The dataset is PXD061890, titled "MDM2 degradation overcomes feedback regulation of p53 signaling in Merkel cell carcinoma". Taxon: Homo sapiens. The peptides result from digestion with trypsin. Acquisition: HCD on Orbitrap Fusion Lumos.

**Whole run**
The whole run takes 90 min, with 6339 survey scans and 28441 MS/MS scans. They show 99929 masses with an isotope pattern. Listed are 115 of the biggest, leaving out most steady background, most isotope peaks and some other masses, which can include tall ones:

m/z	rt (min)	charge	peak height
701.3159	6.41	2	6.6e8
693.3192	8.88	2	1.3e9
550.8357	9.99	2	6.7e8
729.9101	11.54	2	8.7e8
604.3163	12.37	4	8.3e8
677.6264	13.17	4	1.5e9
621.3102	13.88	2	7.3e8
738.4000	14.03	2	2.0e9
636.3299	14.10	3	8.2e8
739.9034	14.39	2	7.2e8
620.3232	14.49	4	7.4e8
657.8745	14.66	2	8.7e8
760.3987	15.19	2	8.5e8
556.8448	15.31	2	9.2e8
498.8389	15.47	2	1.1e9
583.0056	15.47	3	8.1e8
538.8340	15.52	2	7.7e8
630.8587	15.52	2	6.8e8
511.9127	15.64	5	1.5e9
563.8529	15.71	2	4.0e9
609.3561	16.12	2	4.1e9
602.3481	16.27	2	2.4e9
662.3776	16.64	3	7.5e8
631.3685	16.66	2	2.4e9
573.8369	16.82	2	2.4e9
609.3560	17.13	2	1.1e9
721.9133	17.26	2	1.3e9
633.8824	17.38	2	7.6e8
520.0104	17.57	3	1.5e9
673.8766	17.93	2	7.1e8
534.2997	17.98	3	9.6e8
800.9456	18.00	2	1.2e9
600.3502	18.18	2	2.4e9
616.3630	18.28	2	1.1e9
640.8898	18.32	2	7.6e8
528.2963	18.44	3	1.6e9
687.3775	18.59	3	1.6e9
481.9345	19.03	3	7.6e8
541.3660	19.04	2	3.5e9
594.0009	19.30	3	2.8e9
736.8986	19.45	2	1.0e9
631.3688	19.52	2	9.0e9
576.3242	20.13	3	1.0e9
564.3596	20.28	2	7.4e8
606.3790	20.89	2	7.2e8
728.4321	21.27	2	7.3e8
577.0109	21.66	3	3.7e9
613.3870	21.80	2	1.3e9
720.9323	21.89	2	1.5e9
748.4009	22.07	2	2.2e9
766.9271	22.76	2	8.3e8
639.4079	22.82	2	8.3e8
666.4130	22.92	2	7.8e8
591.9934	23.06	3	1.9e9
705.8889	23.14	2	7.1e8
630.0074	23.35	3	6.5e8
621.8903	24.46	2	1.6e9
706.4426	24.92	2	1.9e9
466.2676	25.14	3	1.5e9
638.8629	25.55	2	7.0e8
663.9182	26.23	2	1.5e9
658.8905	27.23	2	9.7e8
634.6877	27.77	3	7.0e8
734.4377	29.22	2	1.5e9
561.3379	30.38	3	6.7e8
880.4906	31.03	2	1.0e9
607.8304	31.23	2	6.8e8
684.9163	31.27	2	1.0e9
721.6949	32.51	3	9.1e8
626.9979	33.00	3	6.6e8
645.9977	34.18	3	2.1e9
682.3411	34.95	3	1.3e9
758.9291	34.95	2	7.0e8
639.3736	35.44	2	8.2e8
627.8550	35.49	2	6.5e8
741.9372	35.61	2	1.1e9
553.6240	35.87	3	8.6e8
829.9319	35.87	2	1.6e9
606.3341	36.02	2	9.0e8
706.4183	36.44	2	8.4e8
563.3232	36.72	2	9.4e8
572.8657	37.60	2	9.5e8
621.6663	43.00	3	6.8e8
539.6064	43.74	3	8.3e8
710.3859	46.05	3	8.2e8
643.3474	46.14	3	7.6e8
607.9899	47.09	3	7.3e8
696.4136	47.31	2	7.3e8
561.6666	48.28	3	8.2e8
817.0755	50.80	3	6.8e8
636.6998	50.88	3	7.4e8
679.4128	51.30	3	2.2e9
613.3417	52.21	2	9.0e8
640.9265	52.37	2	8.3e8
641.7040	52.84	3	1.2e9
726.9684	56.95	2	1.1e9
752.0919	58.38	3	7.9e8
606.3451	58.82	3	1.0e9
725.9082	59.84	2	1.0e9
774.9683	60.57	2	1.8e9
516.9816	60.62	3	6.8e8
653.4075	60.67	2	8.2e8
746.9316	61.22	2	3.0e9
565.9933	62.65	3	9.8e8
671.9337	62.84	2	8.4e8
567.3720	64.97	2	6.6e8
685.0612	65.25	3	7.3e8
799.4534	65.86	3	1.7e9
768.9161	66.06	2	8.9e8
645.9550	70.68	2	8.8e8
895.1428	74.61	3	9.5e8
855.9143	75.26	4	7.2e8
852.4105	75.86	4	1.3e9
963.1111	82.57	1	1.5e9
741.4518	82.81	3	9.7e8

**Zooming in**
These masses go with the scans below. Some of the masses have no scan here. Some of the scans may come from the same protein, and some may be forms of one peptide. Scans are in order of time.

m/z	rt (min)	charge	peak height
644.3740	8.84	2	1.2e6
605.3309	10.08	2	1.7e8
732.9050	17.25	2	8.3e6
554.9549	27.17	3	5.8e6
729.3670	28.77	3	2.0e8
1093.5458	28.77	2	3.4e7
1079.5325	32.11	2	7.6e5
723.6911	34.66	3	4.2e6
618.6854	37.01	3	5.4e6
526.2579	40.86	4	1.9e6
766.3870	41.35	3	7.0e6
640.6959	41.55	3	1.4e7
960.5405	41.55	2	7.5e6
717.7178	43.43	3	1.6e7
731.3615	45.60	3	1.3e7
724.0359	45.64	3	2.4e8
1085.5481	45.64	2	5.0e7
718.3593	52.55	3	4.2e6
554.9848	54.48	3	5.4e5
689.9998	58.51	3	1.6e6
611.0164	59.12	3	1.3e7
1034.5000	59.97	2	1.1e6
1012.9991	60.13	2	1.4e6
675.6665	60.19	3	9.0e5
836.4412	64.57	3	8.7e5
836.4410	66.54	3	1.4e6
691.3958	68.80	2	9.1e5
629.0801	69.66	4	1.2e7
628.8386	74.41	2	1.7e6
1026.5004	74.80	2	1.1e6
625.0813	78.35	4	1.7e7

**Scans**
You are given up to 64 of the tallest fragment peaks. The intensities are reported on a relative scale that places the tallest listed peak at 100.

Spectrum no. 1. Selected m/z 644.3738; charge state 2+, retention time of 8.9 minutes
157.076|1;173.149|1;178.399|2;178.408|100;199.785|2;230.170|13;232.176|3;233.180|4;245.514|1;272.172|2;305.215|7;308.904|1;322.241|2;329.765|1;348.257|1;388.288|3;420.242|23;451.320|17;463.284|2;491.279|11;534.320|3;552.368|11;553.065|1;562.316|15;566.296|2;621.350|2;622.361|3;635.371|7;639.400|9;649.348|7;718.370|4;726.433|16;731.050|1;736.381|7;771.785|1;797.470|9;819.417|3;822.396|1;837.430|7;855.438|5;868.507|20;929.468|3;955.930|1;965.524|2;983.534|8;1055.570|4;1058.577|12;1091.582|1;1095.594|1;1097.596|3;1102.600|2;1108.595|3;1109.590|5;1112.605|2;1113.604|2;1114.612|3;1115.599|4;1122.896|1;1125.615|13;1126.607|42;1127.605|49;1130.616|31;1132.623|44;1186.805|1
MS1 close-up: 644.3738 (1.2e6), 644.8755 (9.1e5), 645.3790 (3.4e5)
Explained peaks: [(451.32, "y1 +K(+304.21)"), (552.37, "y2 +T"), (639.40, "y3 +S"), (726.43, "y4 +S"), (797.47, "y5 +A"), (868.51, "y6 +A"), (420.24, "b1 +(+304.21)-D"), (491.28, "b2 +A"), (562.32, "b3 +A"), (649.35, "b4 +S"), (736.38, "b5 +S"), (837.43, "b6 +T"), (718.37, "b5-H2O"), (819.42, "b6-H2O"), (463.28, "a2"), (534.32, "a3"), (621.35, "a4"), (635.37, "p-H2O++"), (305.22, "intact tag")]
Peptide call: (+304.21)-DAASSTK(+304.21) - 99%

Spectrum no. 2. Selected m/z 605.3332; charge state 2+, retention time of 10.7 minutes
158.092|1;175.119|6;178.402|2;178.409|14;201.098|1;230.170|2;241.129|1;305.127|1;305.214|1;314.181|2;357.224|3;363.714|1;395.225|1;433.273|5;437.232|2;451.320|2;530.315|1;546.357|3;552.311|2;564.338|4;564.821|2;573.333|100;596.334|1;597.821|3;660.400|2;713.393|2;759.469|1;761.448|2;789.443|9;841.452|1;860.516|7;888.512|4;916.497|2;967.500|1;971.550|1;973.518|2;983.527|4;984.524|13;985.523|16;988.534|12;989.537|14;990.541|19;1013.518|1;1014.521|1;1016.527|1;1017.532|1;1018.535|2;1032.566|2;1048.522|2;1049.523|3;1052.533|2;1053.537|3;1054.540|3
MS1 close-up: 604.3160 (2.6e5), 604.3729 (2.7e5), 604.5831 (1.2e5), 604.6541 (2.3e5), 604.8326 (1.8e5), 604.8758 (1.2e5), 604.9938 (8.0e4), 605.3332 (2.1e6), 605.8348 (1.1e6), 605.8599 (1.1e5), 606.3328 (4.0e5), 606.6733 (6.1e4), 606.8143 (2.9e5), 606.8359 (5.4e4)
Explained peaks: [(175.12, "y1 +R"), (433.27, "b1 +(+304.21)-Q"), (546.36, "b2 +I"), (660.40, "b3 +N"), (789.44, "b4 +E"), (888.51, "b5 +V"), (158.09, "y1-NH3"), (305.13, "y2-NH3"), (357.22, "y3-CH4SO"), (713.39, "y6-CH4SO"), (971.55, "b6-CH4SO"), (1017.53, "b6-H2O"), (761.45, "a4"), (860.52, "a5"), (573.33, "p-CH4SO++"), (305.21, "intact tag"), (1018.54, "b6-H2O 13C")]
Peptide call: (+304.21)-QINEVM(+15.99)R - 90%

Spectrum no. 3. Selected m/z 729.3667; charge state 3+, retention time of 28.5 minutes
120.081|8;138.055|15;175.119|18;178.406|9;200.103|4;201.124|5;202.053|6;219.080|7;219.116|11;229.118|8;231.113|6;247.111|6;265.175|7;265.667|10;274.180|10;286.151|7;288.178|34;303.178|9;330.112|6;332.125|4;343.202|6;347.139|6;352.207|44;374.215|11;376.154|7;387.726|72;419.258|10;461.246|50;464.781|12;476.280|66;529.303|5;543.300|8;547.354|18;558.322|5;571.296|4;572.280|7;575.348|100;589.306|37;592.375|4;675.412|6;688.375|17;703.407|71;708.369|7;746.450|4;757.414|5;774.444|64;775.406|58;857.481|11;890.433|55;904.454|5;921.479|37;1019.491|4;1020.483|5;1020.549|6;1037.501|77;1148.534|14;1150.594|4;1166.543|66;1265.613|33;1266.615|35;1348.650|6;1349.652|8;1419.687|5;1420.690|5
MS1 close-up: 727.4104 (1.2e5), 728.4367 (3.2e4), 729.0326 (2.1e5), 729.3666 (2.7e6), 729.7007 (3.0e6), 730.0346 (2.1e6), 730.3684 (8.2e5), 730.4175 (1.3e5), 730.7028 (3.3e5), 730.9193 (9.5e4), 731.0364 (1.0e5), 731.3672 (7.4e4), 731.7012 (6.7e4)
Explained peaks: [(175.12, "y1 +R"), (303.18, "y2 +Q"), (374.22, "y3 +A"), (461.25, "y4 +S"), (589.31, "y5 +Q"), (688.38, "y6 +V"), (775.41, "y7 +S"), (890.43, "y8 +D"), (1037.50, "y9 +F"), (1166.54, "y10 +E"), (1265.61, "y11 +V"), (419.26, "b1 +(+304.21)-N"), (476.28, "b2 +G"), (575.35, "b3 +V"), (703.41, "b4 +Q"), (774.44, "b5 +A"), (921.48, "b6 +M(+15.99)"), (1020.55, "b7 +V"), (286.15, "y2-NH3"), (571.30, "y5-H2O"), (572.28, "y5-NH3"), (1019.49, "y9-H2O"), (1020.48, "y9-NH3"), (1148.53, "y10-H2O"), (1348.65, "y12-CH4SO"), (1419.69, "y13-CH4SO"), (558.32, "b3-NH3"), (757.41, "b5-NH3"), (857.48, "b6-CH4SO"), (904.45, "b6-NH3"), (547.35, "a3"), (675.41, "a4"), (746.45, "a5"), (200.10, "internal QA"), (201.12, "internal VE-CO"), (219.08, "internal AM(+15.99)"), (219.12, "internal M(+15.99)V-CO"), (229.12, "internal VE"), (247.11, "internal M(+15.99)V"), (347.14, "internal QAM(+15.99)"), (376.15, "internal M(+15.99)VE"), (120.08, "F immonium"), (1266.62, "y11 13C"), (1349.65, "y12-CH4SO 13C"), (1420.69, "y13-CH4SO 13C")]
Peptide call: (+304.21)-NGVQAM(+15.99)VEFDSVQSAQR - 99%

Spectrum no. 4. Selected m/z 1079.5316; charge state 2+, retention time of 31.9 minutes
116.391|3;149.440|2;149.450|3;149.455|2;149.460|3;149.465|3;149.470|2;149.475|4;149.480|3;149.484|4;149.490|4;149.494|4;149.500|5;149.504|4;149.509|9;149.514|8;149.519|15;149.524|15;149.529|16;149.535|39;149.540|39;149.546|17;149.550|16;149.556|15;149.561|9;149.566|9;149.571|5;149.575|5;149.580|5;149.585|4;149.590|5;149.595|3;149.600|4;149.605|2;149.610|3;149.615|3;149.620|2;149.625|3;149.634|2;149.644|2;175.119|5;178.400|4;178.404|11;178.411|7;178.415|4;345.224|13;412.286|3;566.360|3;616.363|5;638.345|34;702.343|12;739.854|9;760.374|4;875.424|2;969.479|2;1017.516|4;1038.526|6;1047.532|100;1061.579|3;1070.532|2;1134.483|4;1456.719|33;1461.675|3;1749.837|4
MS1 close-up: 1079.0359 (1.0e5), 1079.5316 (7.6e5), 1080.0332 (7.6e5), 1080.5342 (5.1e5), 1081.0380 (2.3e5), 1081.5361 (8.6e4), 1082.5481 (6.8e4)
Explained peaks: none made
Peptide call: unknown

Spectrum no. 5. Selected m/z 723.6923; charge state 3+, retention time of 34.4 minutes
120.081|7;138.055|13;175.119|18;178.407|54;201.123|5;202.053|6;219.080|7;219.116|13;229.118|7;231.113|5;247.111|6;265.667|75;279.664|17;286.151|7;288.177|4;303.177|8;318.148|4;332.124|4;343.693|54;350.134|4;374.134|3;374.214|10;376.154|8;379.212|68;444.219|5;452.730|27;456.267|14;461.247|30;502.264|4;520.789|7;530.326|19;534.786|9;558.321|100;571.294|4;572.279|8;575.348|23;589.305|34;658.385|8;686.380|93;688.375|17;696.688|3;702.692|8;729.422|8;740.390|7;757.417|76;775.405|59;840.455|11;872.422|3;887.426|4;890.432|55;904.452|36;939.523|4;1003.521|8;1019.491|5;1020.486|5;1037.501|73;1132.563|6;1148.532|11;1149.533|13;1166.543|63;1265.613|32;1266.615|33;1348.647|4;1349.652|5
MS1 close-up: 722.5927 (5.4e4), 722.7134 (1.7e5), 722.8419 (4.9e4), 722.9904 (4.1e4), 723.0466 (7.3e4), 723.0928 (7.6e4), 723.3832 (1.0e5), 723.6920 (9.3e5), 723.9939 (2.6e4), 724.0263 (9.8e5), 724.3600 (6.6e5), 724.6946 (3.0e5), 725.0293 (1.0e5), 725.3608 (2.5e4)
Relative to scan 3, this peptide measures about 17.02 Da lighter. The peaks in common include scan 3's y4, y5, y6, y7, y8, y9, y10 and y11. Moved by the same mass: scan 3's b3 to 558.32, b4 to 686.38, b5 to 757.42, b6 to 904.45, b7 to 1003.52.
Explained peaks: [(175.12, "y1 +R"), (303.18, "y2 +Q"), (374.21, "y3 +A"), (461.25, "y4 +S"), (589.31, "y5 +Q"), (688.38, "y6 +V"), (775.41, "y7 +S"), (890.43, "y8 +D"), (1037.50, "y9 +F"), (1166.54, "y10 +E"), (1265.61, "y11 +V"), (558.32, "b3 +(+304.21)-N(-17.03)GV"), (686.38, "b4 +Q"), (757.42, "b5 +A"), (904.45, "b6 +M(+15.99)"), (1003.52, "b7 +V"), (1132.56, "b8 +E"), (286.15, "y2-NH3"), (444.22, "y4-NH3"), (571.29, "y5-H2O"), (572.28, "y5-NH3"), (872.42, "y8-H2O"), (1019.49, "y9-H2O"), (1148.53, "y10-H2O"), (1348.65, "y12-CH4SO"), (740.39, "b5-NH3"), (840.46, "b6-CH4SO"), (887.43, "b6-NH3"), (939.52, "b7-CH4SO"), (530.33, "a3"), (658.39, "a4"), (729.42, "a5"), (201.12, "internal VE-CO"), (219.08, "internal AM(+15.99)"), (219.12, "internal M(+15.99)V-CO"), (229.12, "internal VE"), (247.11, "internal M(+15.99)V"), (318.15, "internal AM(+15.99)V"), (332.12, "internal FDS-H2O"), (350.13, "internal FDS"), (376.15, "internal M(+15.99)VE"), (120.08, "F immonium"), (1020.49, "y9-H2O 13C"), (1149.53, "y10-H2O 13C"), (1266.62, "y11 13C"), (1349.65, "y12-CH4SO 13C")]
Peptide call: (+304.21)-N(-17.03)GVQAM(+15.99)VEFDSVQSAQR - 65% / (+304.21)-NGVQ(-17.03)AM(+15.99)VEFDSVQSAQR - 5%
Too few site-determining ions to place the modification firmly.

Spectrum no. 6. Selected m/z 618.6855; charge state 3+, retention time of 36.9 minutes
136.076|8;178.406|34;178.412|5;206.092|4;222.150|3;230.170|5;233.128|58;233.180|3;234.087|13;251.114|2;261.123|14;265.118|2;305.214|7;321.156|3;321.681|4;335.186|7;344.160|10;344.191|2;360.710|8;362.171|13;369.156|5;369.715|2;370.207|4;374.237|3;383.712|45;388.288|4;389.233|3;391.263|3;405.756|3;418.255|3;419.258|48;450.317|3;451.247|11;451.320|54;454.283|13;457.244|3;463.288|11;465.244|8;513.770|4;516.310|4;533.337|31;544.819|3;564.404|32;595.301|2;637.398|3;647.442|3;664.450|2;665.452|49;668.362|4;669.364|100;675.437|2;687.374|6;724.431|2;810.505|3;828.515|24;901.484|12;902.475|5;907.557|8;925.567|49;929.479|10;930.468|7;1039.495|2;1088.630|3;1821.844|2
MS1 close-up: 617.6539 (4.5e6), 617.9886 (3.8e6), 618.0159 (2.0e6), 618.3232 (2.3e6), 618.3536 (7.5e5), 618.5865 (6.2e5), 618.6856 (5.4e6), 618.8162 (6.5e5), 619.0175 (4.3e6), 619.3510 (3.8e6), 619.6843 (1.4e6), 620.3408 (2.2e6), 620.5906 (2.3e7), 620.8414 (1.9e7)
Explained peaks: none made
Peptide call: not identified

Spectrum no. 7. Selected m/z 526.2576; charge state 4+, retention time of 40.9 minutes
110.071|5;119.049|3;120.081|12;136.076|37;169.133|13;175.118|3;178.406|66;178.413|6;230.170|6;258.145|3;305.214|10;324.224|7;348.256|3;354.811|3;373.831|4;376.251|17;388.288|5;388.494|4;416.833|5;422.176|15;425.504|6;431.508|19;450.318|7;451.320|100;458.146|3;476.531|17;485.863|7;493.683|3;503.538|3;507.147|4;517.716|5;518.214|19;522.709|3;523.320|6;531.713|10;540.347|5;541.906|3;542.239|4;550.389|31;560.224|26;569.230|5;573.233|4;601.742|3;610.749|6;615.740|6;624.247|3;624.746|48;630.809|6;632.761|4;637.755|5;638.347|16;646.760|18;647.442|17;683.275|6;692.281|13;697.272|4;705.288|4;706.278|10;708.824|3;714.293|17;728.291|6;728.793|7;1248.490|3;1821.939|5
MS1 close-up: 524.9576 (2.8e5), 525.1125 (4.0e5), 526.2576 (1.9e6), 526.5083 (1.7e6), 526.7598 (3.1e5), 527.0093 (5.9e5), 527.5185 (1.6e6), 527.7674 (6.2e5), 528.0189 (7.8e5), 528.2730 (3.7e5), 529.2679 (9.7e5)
Explained peaks: none made
Peptide call: no reliable match

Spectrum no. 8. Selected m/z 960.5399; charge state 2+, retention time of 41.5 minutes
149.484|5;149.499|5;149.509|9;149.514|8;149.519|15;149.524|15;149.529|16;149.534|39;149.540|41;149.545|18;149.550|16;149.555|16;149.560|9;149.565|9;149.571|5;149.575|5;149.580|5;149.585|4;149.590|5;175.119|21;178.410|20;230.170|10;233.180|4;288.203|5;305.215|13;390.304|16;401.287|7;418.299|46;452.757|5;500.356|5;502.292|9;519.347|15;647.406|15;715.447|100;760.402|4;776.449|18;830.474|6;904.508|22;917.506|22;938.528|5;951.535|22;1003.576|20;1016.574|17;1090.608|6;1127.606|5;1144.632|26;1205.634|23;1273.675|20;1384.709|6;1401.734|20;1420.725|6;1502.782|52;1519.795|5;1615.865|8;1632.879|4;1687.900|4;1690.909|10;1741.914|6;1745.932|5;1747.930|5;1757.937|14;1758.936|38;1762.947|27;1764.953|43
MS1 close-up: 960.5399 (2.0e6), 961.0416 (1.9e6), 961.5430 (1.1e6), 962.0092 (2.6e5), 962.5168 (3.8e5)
Explained peaks: [(175.12, "y1 +R"), (288.20, "y2 +I"), (401.29, "y3 +L"), (500.36, "y4 +V"), (715.45, "y6 +SQ"), (830.47, "y7 +D"), (917.51, "y8 +S"), (1016.57, "y9 +V"), (1144.63, "y10 +Q"), (1273.68, "y11 +E"), (1401.73, "y12 +Q"), (1502.78, "y13 +T"), (418.30, "b1 +(+304.21)-L"), (519.35, "b2 +T"), (647.41, "b3 +Q"), (776.45, "b4 +E"), (904.51, "b5 +Q"), (1003.58, "b6 +V"), (1090.61, "b7 +S"), (1205.63, "b8 +D"), (1420.73, "b10 +SQ"), (1519.80, "b11 +V"), (1632.88, "b12 +L"), (1127.61, "y10-NH3"), (1384.71, "y12-NH3"), (1615.87, "b12-NH3"), (390.30, "a1"), (951.54, "p-H2O++"), (305.22, "intact tag")]
Peptide call: (+304.21)-LTQEQVSDSQVLIR - 99%

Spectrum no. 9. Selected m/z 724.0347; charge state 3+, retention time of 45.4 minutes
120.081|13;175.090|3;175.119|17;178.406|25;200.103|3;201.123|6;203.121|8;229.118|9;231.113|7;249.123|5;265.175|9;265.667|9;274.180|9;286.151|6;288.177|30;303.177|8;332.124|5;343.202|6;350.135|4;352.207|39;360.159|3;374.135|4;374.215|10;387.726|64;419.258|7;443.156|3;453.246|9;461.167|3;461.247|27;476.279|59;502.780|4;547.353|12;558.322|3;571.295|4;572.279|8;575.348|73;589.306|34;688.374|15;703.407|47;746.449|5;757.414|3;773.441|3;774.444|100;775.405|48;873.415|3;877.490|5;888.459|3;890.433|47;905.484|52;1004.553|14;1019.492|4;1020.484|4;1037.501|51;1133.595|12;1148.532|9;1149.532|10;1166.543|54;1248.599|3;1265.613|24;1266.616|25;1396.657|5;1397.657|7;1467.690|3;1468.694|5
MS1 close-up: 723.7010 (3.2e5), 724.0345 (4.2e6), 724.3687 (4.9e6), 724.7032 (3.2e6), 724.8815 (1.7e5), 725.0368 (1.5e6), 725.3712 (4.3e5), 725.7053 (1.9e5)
Against scan 3, this peptide measures about 16.00 Da lighter. The peaks in common include that scan's y4, y5, y6, y7, y8, y9, y10 and y11. Moved by the same mass: scan 3's b6 to 905.48, b7 to 1004.55.
Explained peaks: [(175.12, "y1 +R"), (303.18, "y2 +Q"), (374.22, "y3 +A"), (461.25, "y4 +S"), (589.31, "y5 +Q"), (688.37, "y6 +V"), (775.41, "y7 +S"), (890.43, "y8 +D"), (1037.50, "y9 +F"), (1166.54, "y10 +E"), (1265.61, "y11 +V"), (1396.66, "y12 +M"), (1467.69, "y13 +A"), (419.26, "b1 +(+304.21)-N"), (476.28, "b2 +G"), (575.35, "b3 +V"), (703.41, "b4 +Q"), (774.44, "b5 +A"), (905.48, "b6 +M"), (1004.55, "b7 +V"), (1133.60, "b8 +E"), (286.15, "y2-NH3"), (571.30, "y5-H2O"), (572.28, "y5-NH3"), (873.42, "y8-NH3"), (1019.49, "y9-H2O"), (1020.48, "y9-NH3"), (1148.53, "y10-H2O"), (558.32, "b3-NH3"), (757.41, "b5-NH3"), (888.46, "b6-NH3"), (547.35, "a3"), (746.45, "a5"), (877.49, "a6"), (200.10, "internal QA"), (201.12, "internal VE-CO"), (229.12, "internal VE"), (332.12, "internal FDS-H2O"), (350.14, "internal FDS"), (360.16, "internal MVE"), (120.08, "F immonium"), (1149.53, "y10-H2O 13C"), (1266.62, "y11 13C"), (1397.66, "y12 13C"), (1468.69, "y13 13C")]
Peptide call: (+304.21)-NGVQAMVEFDSVQSAQR - 99%

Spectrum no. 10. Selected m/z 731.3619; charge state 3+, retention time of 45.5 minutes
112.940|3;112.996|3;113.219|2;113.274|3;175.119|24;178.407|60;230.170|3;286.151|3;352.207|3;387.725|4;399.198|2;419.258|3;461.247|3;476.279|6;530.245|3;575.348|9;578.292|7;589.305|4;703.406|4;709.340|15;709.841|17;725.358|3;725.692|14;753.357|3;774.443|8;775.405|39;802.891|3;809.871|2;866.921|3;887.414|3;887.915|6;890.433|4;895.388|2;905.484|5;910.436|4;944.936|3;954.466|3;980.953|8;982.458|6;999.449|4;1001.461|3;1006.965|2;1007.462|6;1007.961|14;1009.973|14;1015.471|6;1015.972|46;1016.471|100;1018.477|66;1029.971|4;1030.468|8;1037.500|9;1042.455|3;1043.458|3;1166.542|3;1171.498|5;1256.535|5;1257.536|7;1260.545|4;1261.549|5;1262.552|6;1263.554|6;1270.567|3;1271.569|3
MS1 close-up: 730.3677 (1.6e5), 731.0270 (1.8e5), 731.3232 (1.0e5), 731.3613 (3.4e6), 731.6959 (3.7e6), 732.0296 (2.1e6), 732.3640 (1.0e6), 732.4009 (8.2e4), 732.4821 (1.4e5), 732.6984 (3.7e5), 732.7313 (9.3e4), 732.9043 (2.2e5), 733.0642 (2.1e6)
Against scan 9, this peptide measures about 21.98 Da heavier. The peaks in common include that scan's b5, b6, y1, y4, y5, y7, y8 and y9.
Explained peaks: [(175.12, "y1 +R"), (461.25, "y4 +SAQ"), (589.31, "y5 +Q"), (775.41, "y7 +SV"), (890.43, "y8 +D"), (1037.50, "y9 +F"), (887.41, "y16++"), (419.26, "b1 +(+304.21)-N"), (476.28, "b2 +G"), (575.35, "b3 +V"), (703.41, "b4 +Q"), (774.44, "b5 +A"), (905.48, "b6 +M"), (286.15, "y2-NH3"), (1171.50, "y10-NH3"), (1270.57, "y11-NH3"), (725.36, "p-H2O+++"), (725.69, "p-NH3+++"), (887.92, "y16++ 13C"), (1271.57, "y11-NH3 13C")]
Peptide call: (+304.21)-NGVQAMVEFDSVQSAQR with a sodium ion in place of a proton (+21.982 Da) (unlocalised) - 90%

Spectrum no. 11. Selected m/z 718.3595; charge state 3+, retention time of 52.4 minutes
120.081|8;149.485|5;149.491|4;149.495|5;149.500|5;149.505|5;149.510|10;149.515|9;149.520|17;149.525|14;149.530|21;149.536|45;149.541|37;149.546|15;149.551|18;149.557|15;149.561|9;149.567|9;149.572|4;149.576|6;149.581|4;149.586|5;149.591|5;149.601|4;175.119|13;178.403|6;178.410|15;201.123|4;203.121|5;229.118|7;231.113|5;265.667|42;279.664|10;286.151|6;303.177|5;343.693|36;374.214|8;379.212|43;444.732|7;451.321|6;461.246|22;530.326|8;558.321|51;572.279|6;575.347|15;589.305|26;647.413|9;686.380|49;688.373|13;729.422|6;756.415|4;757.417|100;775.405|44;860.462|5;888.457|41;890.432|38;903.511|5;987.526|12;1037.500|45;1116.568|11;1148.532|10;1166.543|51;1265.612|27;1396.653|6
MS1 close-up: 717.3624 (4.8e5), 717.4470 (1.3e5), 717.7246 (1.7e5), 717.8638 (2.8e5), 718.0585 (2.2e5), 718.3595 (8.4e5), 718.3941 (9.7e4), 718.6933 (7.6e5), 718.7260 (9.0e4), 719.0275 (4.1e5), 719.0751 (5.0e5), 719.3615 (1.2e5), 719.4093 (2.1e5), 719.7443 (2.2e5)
Relative to scan 9, the neutral mass is about 17.03 Da lighter. Shared peaks include scan 9's y5, y6, y7, y8, y9, y10, y11 and y12. Moved by the same mass: scan 9's b3 to 558.32, b4 to 686.38, b5 to 757.42, b6 to 888.46, b7 to 987.53.
Explained peaks: [(175.12, "y1 +R"), (303.18, "y2 +Q"), (374.21, "y3 +A"), (461.25, "y4 +S"), (589.31, "y5 +Q"), (688.37, "y6 +V"), (775.41, "y7 +S"), (890.43, "y8 +D"), (1037.50, "y9 +F"), (1166.54, "y10 +E"), (1265.61, "y11 +V"), (1396.65, "y12 +M"), (558.32, "b3 +(+304.21)-N(-17.03)GV"), (686.38, "b4 +Q"), (757.42, "b5 +A"), (888.46, "b6 +M"), (987.53, "b7 +V"), (1116.57, "b8 +E"), (286.15, "y2-NH3"), (572.28, "y5-NH3"), (1148.53, "y10-H2O"), (530.33, "a3"), (729.42, "a5"), (860.46, "a6"), (201.12, "internal VE-CO"), (229.12, "internal VE"), (120.08, "F immonium")]
Peptide call: (+304.21)-N(-17.03)GVQAMVEFDSVQSAQR - 70%

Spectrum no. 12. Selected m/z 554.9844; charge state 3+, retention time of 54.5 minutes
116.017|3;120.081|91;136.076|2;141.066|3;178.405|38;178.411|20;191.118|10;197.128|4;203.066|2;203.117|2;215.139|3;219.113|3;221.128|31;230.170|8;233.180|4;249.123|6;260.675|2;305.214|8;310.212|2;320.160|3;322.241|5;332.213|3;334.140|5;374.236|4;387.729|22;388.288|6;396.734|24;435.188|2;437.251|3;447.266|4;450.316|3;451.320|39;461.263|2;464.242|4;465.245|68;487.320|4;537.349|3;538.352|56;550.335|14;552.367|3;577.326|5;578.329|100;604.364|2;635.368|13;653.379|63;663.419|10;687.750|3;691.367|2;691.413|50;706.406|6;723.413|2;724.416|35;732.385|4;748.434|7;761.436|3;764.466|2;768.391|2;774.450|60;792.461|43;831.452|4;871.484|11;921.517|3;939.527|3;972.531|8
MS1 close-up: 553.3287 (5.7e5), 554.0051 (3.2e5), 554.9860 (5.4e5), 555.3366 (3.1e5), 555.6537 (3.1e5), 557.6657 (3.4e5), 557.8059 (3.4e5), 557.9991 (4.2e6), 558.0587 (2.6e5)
Explained peaks: [(451.32, "y1 +K(+304.21)"), (538.35, "y2 +S"), (653.38, "y3 +D"), (724.42, "y4 +A"), (871.48, "y5 +F"), (972.53, "y6 +T"), (465.25, "b1 +(+304.21)-C(+57.02)"), (578.33, "b2 +L"), (691.41, "b3 +I"), (792.46, "b4 +T"), (939.53, "b5 +F"), (260.68, "y2-H2O++"), (635.37, "y3-H2O"), (706.41, "y4-H2O"), (774.45, "b4-H2O"), (921.52, "b5-H2O"), (437.25, "a1"), (550.34, "a2"), (663.42, "a3"), (764.47, "a4"), (191.12, "internal FA-CO"), (197.13, "internal IT-H2O"), (203.07, "internal DS"), (215.14, "internal IT"), (219.11, "internal FA"), (221.13, "internal TF-CO"), (249.12, "internal TF"), (320.16, "internal TFA"), (334.14, "internal FAD"), (435.19, "internal TFAD"), (120.08, "F immonium"), (305.21, "intact tag")]
Peptide call: (+304.21)-C(+57.02)LITFADSK(+304.21) - 99%

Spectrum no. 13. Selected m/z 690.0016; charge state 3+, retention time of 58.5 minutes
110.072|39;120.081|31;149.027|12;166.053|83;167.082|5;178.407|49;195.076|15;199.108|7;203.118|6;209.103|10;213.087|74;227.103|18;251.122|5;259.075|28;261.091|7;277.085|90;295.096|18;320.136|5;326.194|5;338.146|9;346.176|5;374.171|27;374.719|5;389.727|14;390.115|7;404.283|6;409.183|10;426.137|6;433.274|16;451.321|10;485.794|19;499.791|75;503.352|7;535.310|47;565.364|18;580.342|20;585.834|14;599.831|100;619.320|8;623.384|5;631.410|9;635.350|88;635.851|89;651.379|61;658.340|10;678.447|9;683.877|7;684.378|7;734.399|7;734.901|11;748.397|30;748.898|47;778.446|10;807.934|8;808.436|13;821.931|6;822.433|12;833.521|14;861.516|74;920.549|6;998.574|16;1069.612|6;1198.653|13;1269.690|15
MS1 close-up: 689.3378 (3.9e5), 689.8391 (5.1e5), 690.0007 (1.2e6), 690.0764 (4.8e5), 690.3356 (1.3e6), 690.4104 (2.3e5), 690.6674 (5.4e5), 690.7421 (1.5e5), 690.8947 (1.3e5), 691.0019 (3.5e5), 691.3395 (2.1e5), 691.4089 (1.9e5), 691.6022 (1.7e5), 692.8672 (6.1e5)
Explained peaks: [(166.05, "y1 +M(+15.99)"), (295.10, "y2 +E"), (426.14, "y3 +M"), (433.27, "b1 +(+304.21)-Q"), (580.34, "b2 +F"), (651.38, "b3 +A"), (861.52, "b5 +PI"), (998.57, "b6 +H"), (499.79, "b6++"), (1069.61, "b7 +A"), (535.31, "b7++"), (1198.65, "b8 +E"), (599.83, "b8++"), (1269.69, "b9 +A"), (635.35, "b9++"), (683.88, "b10++ +P"), (748.40, "b11++ +E"), (821.93, "b12++ +F"), (277.09, "y2-H2O"), (623.38, "a3"), (833.52, "a5"), (199.11, "internal PE-CO"), (209.10, "internal HA"), (227.10, "internal PE"), (261.09, "internal ME"), (320.14, "internal HAE-H2O"), (338.15, "internal HAE"), (374.17, "internal PEF"), (409.18, "internal HAEA"), (619.32, "internal PIHAEA"), (110.07, "H immonium"), (120.08, "F immonium"), (635.85, "b9++ 13C"), (684.38, "b10++ 13C"), (748.90, "b11++ 13C"), (822.43, "b12++ 13C")]
Peptide call: (+304.21)-QFAPIHAEAPEFMEM(+15.99) - 99%

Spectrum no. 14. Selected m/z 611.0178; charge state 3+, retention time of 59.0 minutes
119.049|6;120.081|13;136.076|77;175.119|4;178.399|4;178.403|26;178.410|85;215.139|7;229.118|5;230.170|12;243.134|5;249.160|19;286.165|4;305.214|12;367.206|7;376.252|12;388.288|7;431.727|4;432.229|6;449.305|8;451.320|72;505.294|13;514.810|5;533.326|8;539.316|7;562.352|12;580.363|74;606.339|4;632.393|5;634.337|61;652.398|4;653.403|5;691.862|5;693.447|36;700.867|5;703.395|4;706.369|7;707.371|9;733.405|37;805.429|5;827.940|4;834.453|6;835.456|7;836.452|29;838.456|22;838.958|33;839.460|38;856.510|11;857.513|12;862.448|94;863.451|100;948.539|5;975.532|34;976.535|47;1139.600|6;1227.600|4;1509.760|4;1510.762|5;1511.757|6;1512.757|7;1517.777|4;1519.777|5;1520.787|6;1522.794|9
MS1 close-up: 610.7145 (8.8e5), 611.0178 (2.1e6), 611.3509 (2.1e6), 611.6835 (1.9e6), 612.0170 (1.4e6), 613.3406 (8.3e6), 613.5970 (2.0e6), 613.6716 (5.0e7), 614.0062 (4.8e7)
Explained peaks: [(451.32, "y1 +K(+304.21)"), (580.36, "y2 +E"), (693.45, "y3 +L"), (856.51, "y4 +Y"), (376.25, "b1 +(+304.21)-A"), (505.29, "b2 +E"), (634.34, "b3 +E"), (733.41, "b4 +V"), (862.45, "b5 +E"), (975.53, "b6 +L"), (562.35, "y2-H2O"), (606.34, "a3"), (834.45, "a5"), (215.14, "internal EL-CO"), (229.12, "internal EV"), (243.13, "internal EL"), (136.08, "Y immonium"), (305.21, "intact tag"), (857.51, "y4 13C"), (863.45, "b5 13C")]
Peptide call: (+304.21)-AEEVELYLEK(+304.21) - 99%

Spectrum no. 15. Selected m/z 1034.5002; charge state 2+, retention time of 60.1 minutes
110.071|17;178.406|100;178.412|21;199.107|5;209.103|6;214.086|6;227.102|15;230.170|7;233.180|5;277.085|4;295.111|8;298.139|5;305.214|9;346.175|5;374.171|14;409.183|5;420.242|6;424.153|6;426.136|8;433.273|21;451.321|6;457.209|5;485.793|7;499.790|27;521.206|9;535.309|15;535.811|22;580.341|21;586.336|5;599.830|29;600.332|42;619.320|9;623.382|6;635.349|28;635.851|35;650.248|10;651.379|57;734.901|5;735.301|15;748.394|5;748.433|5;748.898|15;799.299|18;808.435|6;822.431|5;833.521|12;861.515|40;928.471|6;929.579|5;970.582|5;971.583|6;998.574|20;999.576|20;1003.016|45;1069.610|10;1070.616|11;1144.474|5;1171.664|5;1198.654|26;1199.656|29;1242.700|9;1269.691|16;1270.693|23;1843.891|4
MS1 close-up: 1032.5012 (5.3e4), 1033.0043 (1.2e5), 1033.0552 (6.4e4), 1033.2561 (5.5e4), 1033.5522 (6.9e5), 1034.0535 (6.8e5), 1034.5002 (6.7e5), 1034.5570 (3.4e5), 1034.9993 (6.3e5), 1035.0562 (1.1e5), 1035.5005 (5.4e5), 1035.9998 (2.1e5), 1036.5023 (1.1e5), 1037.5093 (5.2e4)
Same neutral mass as scan 13, in a different charge state, but 2 min later. The peaks in common include scan 13's b7, b7++, b8, b8++, b9, b9++, b11++ and y3.
Explained peaks: [(426.14, "y3 +MEM(+15.99)"), (799.30, "y6 +PEF"), (433.27, "b1 +(+304.21)-Q"), (580.34, "b2 +F"), (651.38, "b3 +A"), (748.43, "b4 +P"), (861.52, "b5 +I"), (998.57, "b6 +H"), (1069.61, "b7 +A"), (535.31, "b7++"), (1198.65, "b8 +E"), (599.83, "b8++"), (1269.69, "b9 +A"), (635.35, "b9++"), (748.39, "b11++ +PE"), (277.09, "y2-H2O"), (735.30, "y6-CH4SO"), (623.38, "a3"), (833.52, "a5"), (970.58, "a6"), (298.14, "internal EAP"), (374.17, "internal PEF"), (409.18, "internal HAEA"), (619.32, "internal PIHAEA"), (110.07, "H immonium"), (305.21, "intact tag"), (600.33, "b8++ 13C"), (635.85, "b9++ 13C"), (971.58, "a6 13C"), (999.58, "b6 13C"), (1070.62, "b7 13C"), (1199.66, "b8 13C"), (1270.69, "b9 13C")]
Peptide call: (+304.21)-QFAPIHAEAPEFMEM(+15.99) - 70% / (+304.21)-QFAPIHAEAPEFM(+15.99)EM - 30%
Too few site-determining ions to place the modification firmly.

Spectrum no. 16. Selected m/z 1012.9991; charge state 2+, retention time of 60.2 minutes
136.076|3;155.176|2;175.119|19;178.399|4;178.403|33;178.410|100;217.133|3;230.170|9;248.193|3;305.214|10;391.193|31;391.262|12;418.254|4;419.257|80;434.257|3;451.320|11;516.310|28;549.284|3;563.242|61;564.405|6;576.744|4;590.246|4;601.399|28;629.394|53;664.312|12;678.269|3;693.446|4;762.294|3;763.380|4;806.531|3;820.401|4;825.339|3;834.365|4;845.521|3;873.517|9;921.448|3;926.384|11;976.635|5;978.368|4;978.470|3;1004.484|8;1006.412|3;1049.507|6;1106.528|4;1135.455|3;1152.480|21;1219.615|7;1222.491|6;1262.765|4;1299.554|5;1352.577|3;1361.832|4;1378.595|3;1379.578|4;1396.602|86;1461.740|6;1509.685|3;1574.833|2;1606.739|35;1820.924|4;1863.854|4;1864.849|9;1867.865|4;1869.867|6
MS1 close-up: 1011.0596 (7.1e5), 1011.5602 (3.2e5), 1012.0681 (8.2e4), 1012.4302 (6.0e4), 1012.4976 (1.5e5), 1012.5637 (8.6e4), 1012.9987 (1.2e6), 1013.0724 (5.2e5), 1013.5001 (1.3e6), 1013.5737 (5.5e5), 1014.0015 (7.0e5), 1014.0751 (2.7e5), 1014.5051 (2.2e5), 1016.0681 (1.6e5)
Explained peaks: [(175.12, "y1 +R"), (391.19, "y3 +TD"), (563.24, "y5 +GD"), (678.27, "y6 +D"), (825.34, "y7 +F"), (926.38, "y8 +T"), (1152.48, "y10 +PE"), (576.74, "y10++"), (1299.55, "y11 +F"), (1396.60, "y12 +P"), (1509.69, "y13 +I"), (1606.74, "y14 +P"), (419.26, "b1 +(+304.21)-N"), (516.31, "b2 +P"), (629.39, "b3 +I"), (873.52, "b5 +PF"), (1135.46, "y10-NH3"), (1378.60, "y12-H2O"), (1379.58, "y12-NH3"), (391.26, "a1"), (601.40, "a3"), (845.52, "a5"), (1004.48, "p-NH3++"), (590.25, "internal PETFD"), (305.21, "intact tag")]
Peptide call: (+304.21)-NPIPFPETFDGDTDR - 99%

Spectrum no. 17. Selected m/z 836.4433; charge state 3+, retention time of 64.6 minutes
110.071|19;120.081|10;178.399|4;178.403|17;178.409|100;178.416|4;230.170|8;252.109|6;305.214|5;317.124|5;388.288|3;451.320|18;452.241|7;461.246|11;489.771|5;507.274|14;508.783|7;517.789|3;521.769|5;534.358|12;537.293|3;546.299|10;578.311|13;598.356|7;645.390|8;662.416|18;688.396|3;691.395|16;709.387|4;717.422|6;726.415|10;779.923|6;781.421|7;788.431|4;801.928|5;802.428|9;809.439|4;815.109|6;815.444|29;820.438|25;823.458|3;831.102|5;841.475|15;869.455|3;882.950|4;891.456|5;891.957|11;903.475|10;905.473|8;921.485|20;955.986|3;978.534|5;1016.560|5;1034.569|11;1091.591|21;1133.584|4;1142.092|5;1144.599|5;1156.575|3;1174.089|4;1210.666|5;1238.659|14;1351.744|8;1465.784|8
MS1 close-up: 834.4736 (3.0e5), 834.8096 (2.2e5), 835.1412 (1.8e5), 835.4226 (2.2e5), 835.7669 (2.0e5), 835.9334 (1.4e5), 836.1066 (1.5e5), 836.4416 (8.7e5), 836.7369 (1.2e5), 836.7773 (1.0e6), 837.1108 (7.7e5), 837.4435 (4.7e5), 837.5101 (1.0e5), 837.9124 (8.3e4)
Explained peaks: none made
Peptide call: no peptide assigned

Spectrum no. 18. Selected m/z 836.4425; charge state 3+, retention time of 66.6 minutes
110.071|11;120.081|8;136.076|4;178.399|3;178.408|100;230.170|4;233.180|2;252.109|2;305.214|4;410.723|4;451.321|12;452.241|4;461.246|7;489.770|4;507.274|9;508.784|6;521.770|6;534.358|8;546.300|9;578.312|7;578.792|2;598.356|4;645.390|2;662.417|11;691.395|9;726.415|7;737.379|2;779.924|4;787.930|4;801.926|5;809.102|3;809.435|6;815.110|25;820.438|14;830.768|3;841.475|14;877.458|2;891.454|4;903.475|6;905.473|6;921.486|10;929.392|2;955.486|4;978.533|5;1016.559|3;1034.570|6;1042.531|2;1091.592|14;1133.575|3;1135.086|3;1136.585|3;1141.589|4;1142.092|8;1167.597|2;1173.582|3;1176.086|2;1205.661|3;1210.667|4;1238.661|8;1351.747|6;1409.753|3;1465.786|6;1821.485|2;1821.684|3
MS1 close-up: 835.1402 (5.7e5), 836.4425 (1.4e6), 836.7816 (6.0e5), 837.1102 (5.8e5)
Explained peaks: none made
Peptide call: no reliable match

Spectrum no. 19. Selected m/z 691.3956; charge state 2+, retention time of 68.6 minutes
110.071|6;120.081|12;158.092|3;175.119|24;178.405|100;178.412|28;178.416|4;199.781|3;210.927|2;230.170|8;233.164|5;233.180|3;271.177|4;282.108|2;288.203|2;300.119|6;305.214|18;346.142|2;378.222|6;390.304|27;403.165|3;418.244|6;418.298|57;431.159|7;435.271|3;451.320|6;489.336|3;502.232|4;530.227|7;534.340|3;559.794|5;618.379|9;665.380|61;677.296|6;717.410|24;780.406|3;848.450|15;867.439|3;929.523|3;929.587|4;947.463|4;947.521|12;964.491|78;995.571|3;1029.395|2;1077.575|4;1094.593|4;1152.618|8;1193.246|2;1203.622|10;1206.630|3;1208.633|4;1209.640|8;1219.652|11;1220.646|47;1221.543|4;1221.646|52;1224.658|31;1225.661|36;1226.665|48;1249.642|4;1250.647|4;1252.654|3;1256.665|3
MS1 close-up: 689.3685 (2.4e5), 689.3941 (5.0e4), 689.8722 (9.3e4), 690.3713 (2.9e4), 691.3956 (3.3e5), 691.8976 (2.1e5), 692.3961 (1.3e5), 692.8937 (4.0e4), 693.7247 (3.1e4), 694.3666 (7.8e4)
Explained peaks: [(175.12, "y1 +R"), (288.20, "y2 +L"), (435.27, "y3 +F"), (534.34, "y4 +V"), (665.38, "y5 +M"), (780.41, "y6 +D"), (867.44, "y7 +S"), (964.49, "y8 +P"), (418.30, "b1 +(+304.21)-I"), (717.41, "b4 +PSD"), (848.45, "b5 +M"), (947.52, "b6 +V"), (1094.59, "b7 +F"), (158.09, "y1-NH3"), (271.18, "y2-NH3"), (418.24, "y3-NH3"), (947.46, "y8-NH3"), (390.30, "a1"), (282.11, "internal PSD-H2O"), (300.12, "internal PSD"), (346.14, "internal DMV"), (431.16, "internal PSDM"), (530.23, "internal PSDMV"), (677.30, "internal PSDMVF"), (120.08, "F immonium"), (305.21, "intact tag")]
Peptide call: (+304.21)-IPSDMVFLR - 99%

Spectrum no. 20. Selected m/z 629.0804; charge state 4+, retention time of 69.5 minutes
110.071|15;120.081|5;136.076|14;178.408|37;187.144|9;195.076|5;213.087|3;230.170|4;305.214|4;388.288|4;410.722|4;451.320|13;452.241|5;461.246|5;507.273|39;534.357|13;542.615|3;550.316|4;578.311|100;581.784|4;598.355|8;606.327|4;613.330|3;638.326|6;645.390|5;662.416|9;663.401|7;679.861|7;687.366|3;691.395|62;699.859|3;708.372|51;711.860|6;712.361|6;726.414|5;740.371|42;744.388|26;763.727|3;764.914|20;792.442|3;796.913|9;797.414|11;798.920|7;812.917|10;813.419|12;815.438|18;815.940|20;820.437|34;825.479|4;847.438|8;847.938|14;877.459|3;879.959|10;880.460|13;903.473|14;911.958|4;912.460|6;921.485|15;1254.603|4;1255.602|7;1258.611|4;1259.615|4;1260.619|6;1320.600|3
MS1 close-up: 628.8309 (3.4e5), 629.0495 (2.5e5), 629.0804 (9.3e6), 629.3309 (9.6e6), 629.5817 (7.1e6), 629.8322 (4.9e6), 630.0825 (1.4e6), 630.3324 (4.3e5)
Explained peaks: none made
Peptide call: unassigned

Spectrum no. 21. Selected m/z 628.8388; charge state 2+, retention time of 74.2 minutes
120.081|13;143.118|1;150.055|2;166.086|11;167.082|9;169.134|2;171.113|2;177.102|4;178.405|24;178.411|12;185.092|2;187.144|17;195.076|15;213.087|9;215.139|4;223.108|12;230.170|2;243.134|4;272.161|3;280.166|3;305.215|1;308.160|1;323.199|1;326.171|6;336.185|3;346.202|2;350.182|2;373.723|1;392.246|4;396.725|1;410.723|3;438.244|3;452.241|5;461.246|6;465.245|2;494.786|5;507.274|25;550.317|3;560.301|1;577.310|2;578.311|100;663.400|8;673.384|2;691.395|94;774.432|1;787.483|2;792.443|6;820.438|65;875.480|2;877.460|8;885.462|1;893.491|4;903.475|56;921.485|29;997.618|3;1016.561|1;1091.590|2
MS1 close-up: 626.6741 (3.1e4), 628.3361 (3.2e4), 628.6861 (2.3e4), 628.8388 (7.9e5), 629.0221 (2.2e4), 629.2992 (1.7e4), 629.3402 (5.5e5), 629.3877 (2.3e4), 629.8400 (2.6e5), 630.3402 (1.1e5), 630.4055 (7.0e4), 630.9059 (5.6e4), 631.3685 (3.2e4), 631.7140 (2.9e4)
Explained peaks: [(166.09, "y1 +F"), (223.11, "y2 +G"), (392.25, "b1 +(+304.21)-S"), (507.27, "b2 +D"), (578.31, "b3 +A"), (691.40, "b4 +L"), (820.44, "b5 +E"), (921.49, "b6 +T"), (1091.59, "b8 +LG"), (560.30, "b3-H2O"), (673.38, "b4-H2O"), (903.48, "b6-H2O"), (1016.56, "b7-H2O"), (550.32, "a3"), (663.40, "a4"), (792.44, "a5"), (893.49, "a6"), (143.12, "internal LG-CO"), (171.11, "internal LG"), (187.14, "internal TL-CO"), (215.14, "internal TL"), (243.13, "internal LE"), (272.16, "internal TLG"), (120.08, "F immonium"), (305.22, "intact tag")]
Peptide call: (+304.21)-SDALETLGF - 99%

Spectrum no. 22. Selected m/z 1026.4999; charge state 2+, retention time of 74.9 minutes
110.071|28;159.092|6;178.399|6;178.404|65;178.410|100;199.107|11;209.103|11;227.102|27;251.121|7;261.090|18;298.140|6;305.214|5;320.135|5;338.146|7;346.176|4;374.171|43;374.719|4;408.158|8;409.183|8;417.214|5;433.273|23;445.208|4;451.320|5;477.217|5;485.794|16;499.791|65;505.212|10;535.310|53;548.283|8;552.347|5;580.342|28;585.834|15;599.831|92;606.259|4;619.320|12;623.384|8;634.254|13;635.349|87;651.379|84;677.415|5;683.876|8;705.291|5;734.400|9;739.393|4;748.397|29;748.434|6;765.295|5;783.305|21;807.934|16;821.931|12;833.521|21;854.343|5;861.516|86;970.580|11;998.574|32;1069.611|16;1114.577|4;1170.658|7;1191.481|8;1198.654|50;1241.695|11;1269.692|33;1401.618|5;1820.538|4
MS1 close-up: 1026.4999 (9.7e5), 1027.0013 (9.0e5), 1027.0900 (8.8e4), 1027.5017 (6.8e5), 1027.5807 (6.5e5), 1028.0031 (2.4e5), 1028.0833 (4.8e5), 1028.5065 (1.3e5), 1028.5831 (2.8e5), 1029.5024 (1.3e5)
Against scan 13, this peptide measures about 16.00 Da lighter. The peaks in common include that scan's b7++, b8, b8++, b9, b9++, b10++, b11++ and b12++.
Explained peaks: [(783.31, "y6"), (854.34, "y7 +A"), (1191.48, "y10 +HAE"), (1401.62, "y12 +PI"), (433.27, "b1 +(+304.21)-Q"), (580.34, "b2 +F"), (651.38, "b3 +A"), (748.43, "b4 +P"), (861.52, "b5 +I"), (998.57, "b6 +H"), (1069.61, "b7 +A"), (535.31, "b7++"), (1198.65, "b8 +E"), (599.83, "b8++"), (1269.69, "b9 +A"), (635.35, "b9++"), (683.88, "b10++ +P"), (748.40, "b11++ +E"), (821.93, "b12++ +F"), (261.09, "y2-H2O"), (765.30, "y6-H2O"), (739.39, "b11-H2O++"), (552.35, "a2"), (623.38, "a3"), (833.52, "a5"), (970.58, "a6"), (1170.66, "a8"), (1241.70, "a9"), (199.11, "internal PE-CO"), (209.10, "internal HA"), (227.10, "internal PE"), (298.14, "internal EAP"), (320.14, "internal HAE-H2O"), (338.15, "internal HAE"), (374.17, "internal PEF"), (408.16, "internal EFM"), (409.18, "internal HAEA"), (445.21, "internal APEF"), (505.21, "internal PEFM"), (548.28, "internal PIHAE"), (619.32, "internal PIHAEA"), (634.25, "internal PEFME"), (110.07, "H immonium"), (305.21, "intact tag")]
Peptide call: (+304.21)-QFAPIHAEAPEFMEM - 99%

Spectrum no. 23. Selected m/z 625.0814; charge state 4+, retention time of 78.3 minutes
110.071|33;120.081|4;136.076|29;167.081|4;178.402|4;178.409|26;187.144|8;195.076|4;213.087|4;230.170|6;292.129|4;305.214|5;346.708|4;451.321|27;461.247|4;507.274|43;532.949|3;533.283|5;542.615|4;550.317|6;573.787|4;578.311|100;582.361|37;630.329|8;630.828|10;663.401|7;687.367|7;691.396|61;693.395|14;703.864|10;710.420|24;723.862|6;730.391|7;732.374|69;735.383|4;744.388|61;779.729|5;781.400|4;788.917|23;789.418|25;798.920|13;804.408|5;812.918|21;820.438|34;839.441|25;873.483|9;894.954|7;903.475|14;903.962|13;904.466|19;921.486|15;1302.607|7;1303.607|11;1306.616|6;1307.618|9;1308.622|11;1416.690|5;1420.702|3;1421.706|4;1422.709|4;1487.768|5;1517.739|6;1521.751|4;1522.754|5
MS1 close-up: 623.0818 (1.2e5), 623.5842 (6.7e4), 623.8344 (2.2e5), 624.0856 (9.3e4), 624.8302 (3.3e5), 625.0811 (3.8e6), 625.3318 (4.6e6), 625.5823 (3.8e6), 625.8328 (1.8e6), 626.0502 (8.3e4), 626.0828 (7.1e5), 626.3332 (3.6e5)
Explained peaks: none made
Peptide call: unidentified

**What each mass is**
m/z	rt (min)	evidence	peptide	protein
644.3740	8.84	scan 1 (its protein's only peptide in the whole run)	(+304.21)-DAASSTK(+304.21)	TBCC (rests on one peptide)
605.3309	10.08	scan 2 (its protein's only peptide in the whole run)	(+304.21)-QINEVM(+15.99)R	APLP1 (rests on one peptide)
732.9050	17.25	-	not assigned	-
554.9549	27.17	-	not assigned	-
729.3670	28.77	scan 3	(+304.21)-NGVQAM(+15.99)VEFDSVQSAQR	HNRNPL
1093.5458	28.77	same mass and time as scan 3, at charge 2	(+304.21)-NGVQAM(+15.99)VEFDSVQSAQR	HNRNPL
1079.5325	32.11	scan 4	not assigned	-
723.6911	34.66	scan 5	(+304.21)-N(-17.03)GVQAM(+15.99)VEFDSVQSAQR (uncertain)	HNRNPL, if the peptide is right
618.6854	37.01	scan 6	not assigned	-
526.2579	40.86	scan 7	not assigned	-
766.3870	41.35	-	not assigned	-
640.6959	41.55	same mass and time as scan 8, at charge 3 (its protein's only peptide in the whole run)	(+304.21)-LTQEQVSDSQVLIR	EMC3 (rests on one peptide)
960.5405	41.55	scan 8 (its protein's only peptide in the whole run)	(+304.21)-LTQEQVSDSQVLIR	EMC3 (rests on one peptide)
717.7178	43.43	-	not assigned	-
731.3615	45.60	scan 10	(+304.21)-NGVQAMVEFDSVQSAQR, carrying a sodium ion in place of a proton (+21.982 Da) at an undetermined site	HNRNPL
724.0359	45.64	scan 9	(+304.21)-NGVQAMVEFDSVQSAQR	HNRNPL
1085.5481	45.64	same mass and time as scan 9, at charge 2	(+304.21)-NGVQAMVEFDSVQSAQR	HNRNPL
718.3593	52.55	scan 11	(+304.21)-N(-17.03)GVQAMVEFDSVQSAQR (uncertain)	HNRNPL, if the peptide is right
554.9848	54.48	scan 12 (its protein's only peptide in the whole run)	(+304.21)-C(+57.02)LITFADSK(+304.21)	ZNF576 (rests on one peptide)
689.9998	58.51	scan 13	(+304.21)-QFAPIHAEAPEFMEM(+15.99)	ATP5F1B
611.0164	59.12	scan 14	(+304.21)-AEEVELYLEK(+304.21)	TMEM87A
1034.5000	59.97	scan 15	(+304.21)-QFAPIHAEAPEFMEM(+15.99) (site uncertain)	ATP5F1B
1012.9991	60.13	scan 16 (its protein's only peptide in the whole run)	(+304.21)-NPIPFPETFDGDTDR	RTL8A (or a close relative) (rests on one peptide)
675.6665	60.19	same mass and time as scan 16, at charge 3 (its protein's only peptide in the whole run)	(+304.21)-NPIPFPETFDGDTDR	RTL8A (or a close relative) (rests on one peptide)
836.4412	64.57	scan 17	not assigned	-
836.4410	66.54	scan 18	not assigned	-
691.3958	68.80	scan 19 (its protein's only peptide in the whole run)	(+304.21)-IPSDMVFLR	ATP9B (rests on one peptide)
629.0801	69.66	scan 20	not assigned	-
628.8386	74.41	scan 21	(+304.21)-SDALETLGF	HNRNPL
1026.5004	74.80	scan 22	(+304.21)-QFAPIHAEAPEFMEM	ATP5F1B
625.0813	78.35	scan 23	not assigned	-

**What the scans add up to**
- Scans 3, 9, 10 and 21: 2 peptides of Heterogeneous nuclear ribonucleoprotein L (HNRNPL, P14866). These scans cover residues 230-246 and 553-561 of its 589 residues. Scans 5 and 11 may belong here too.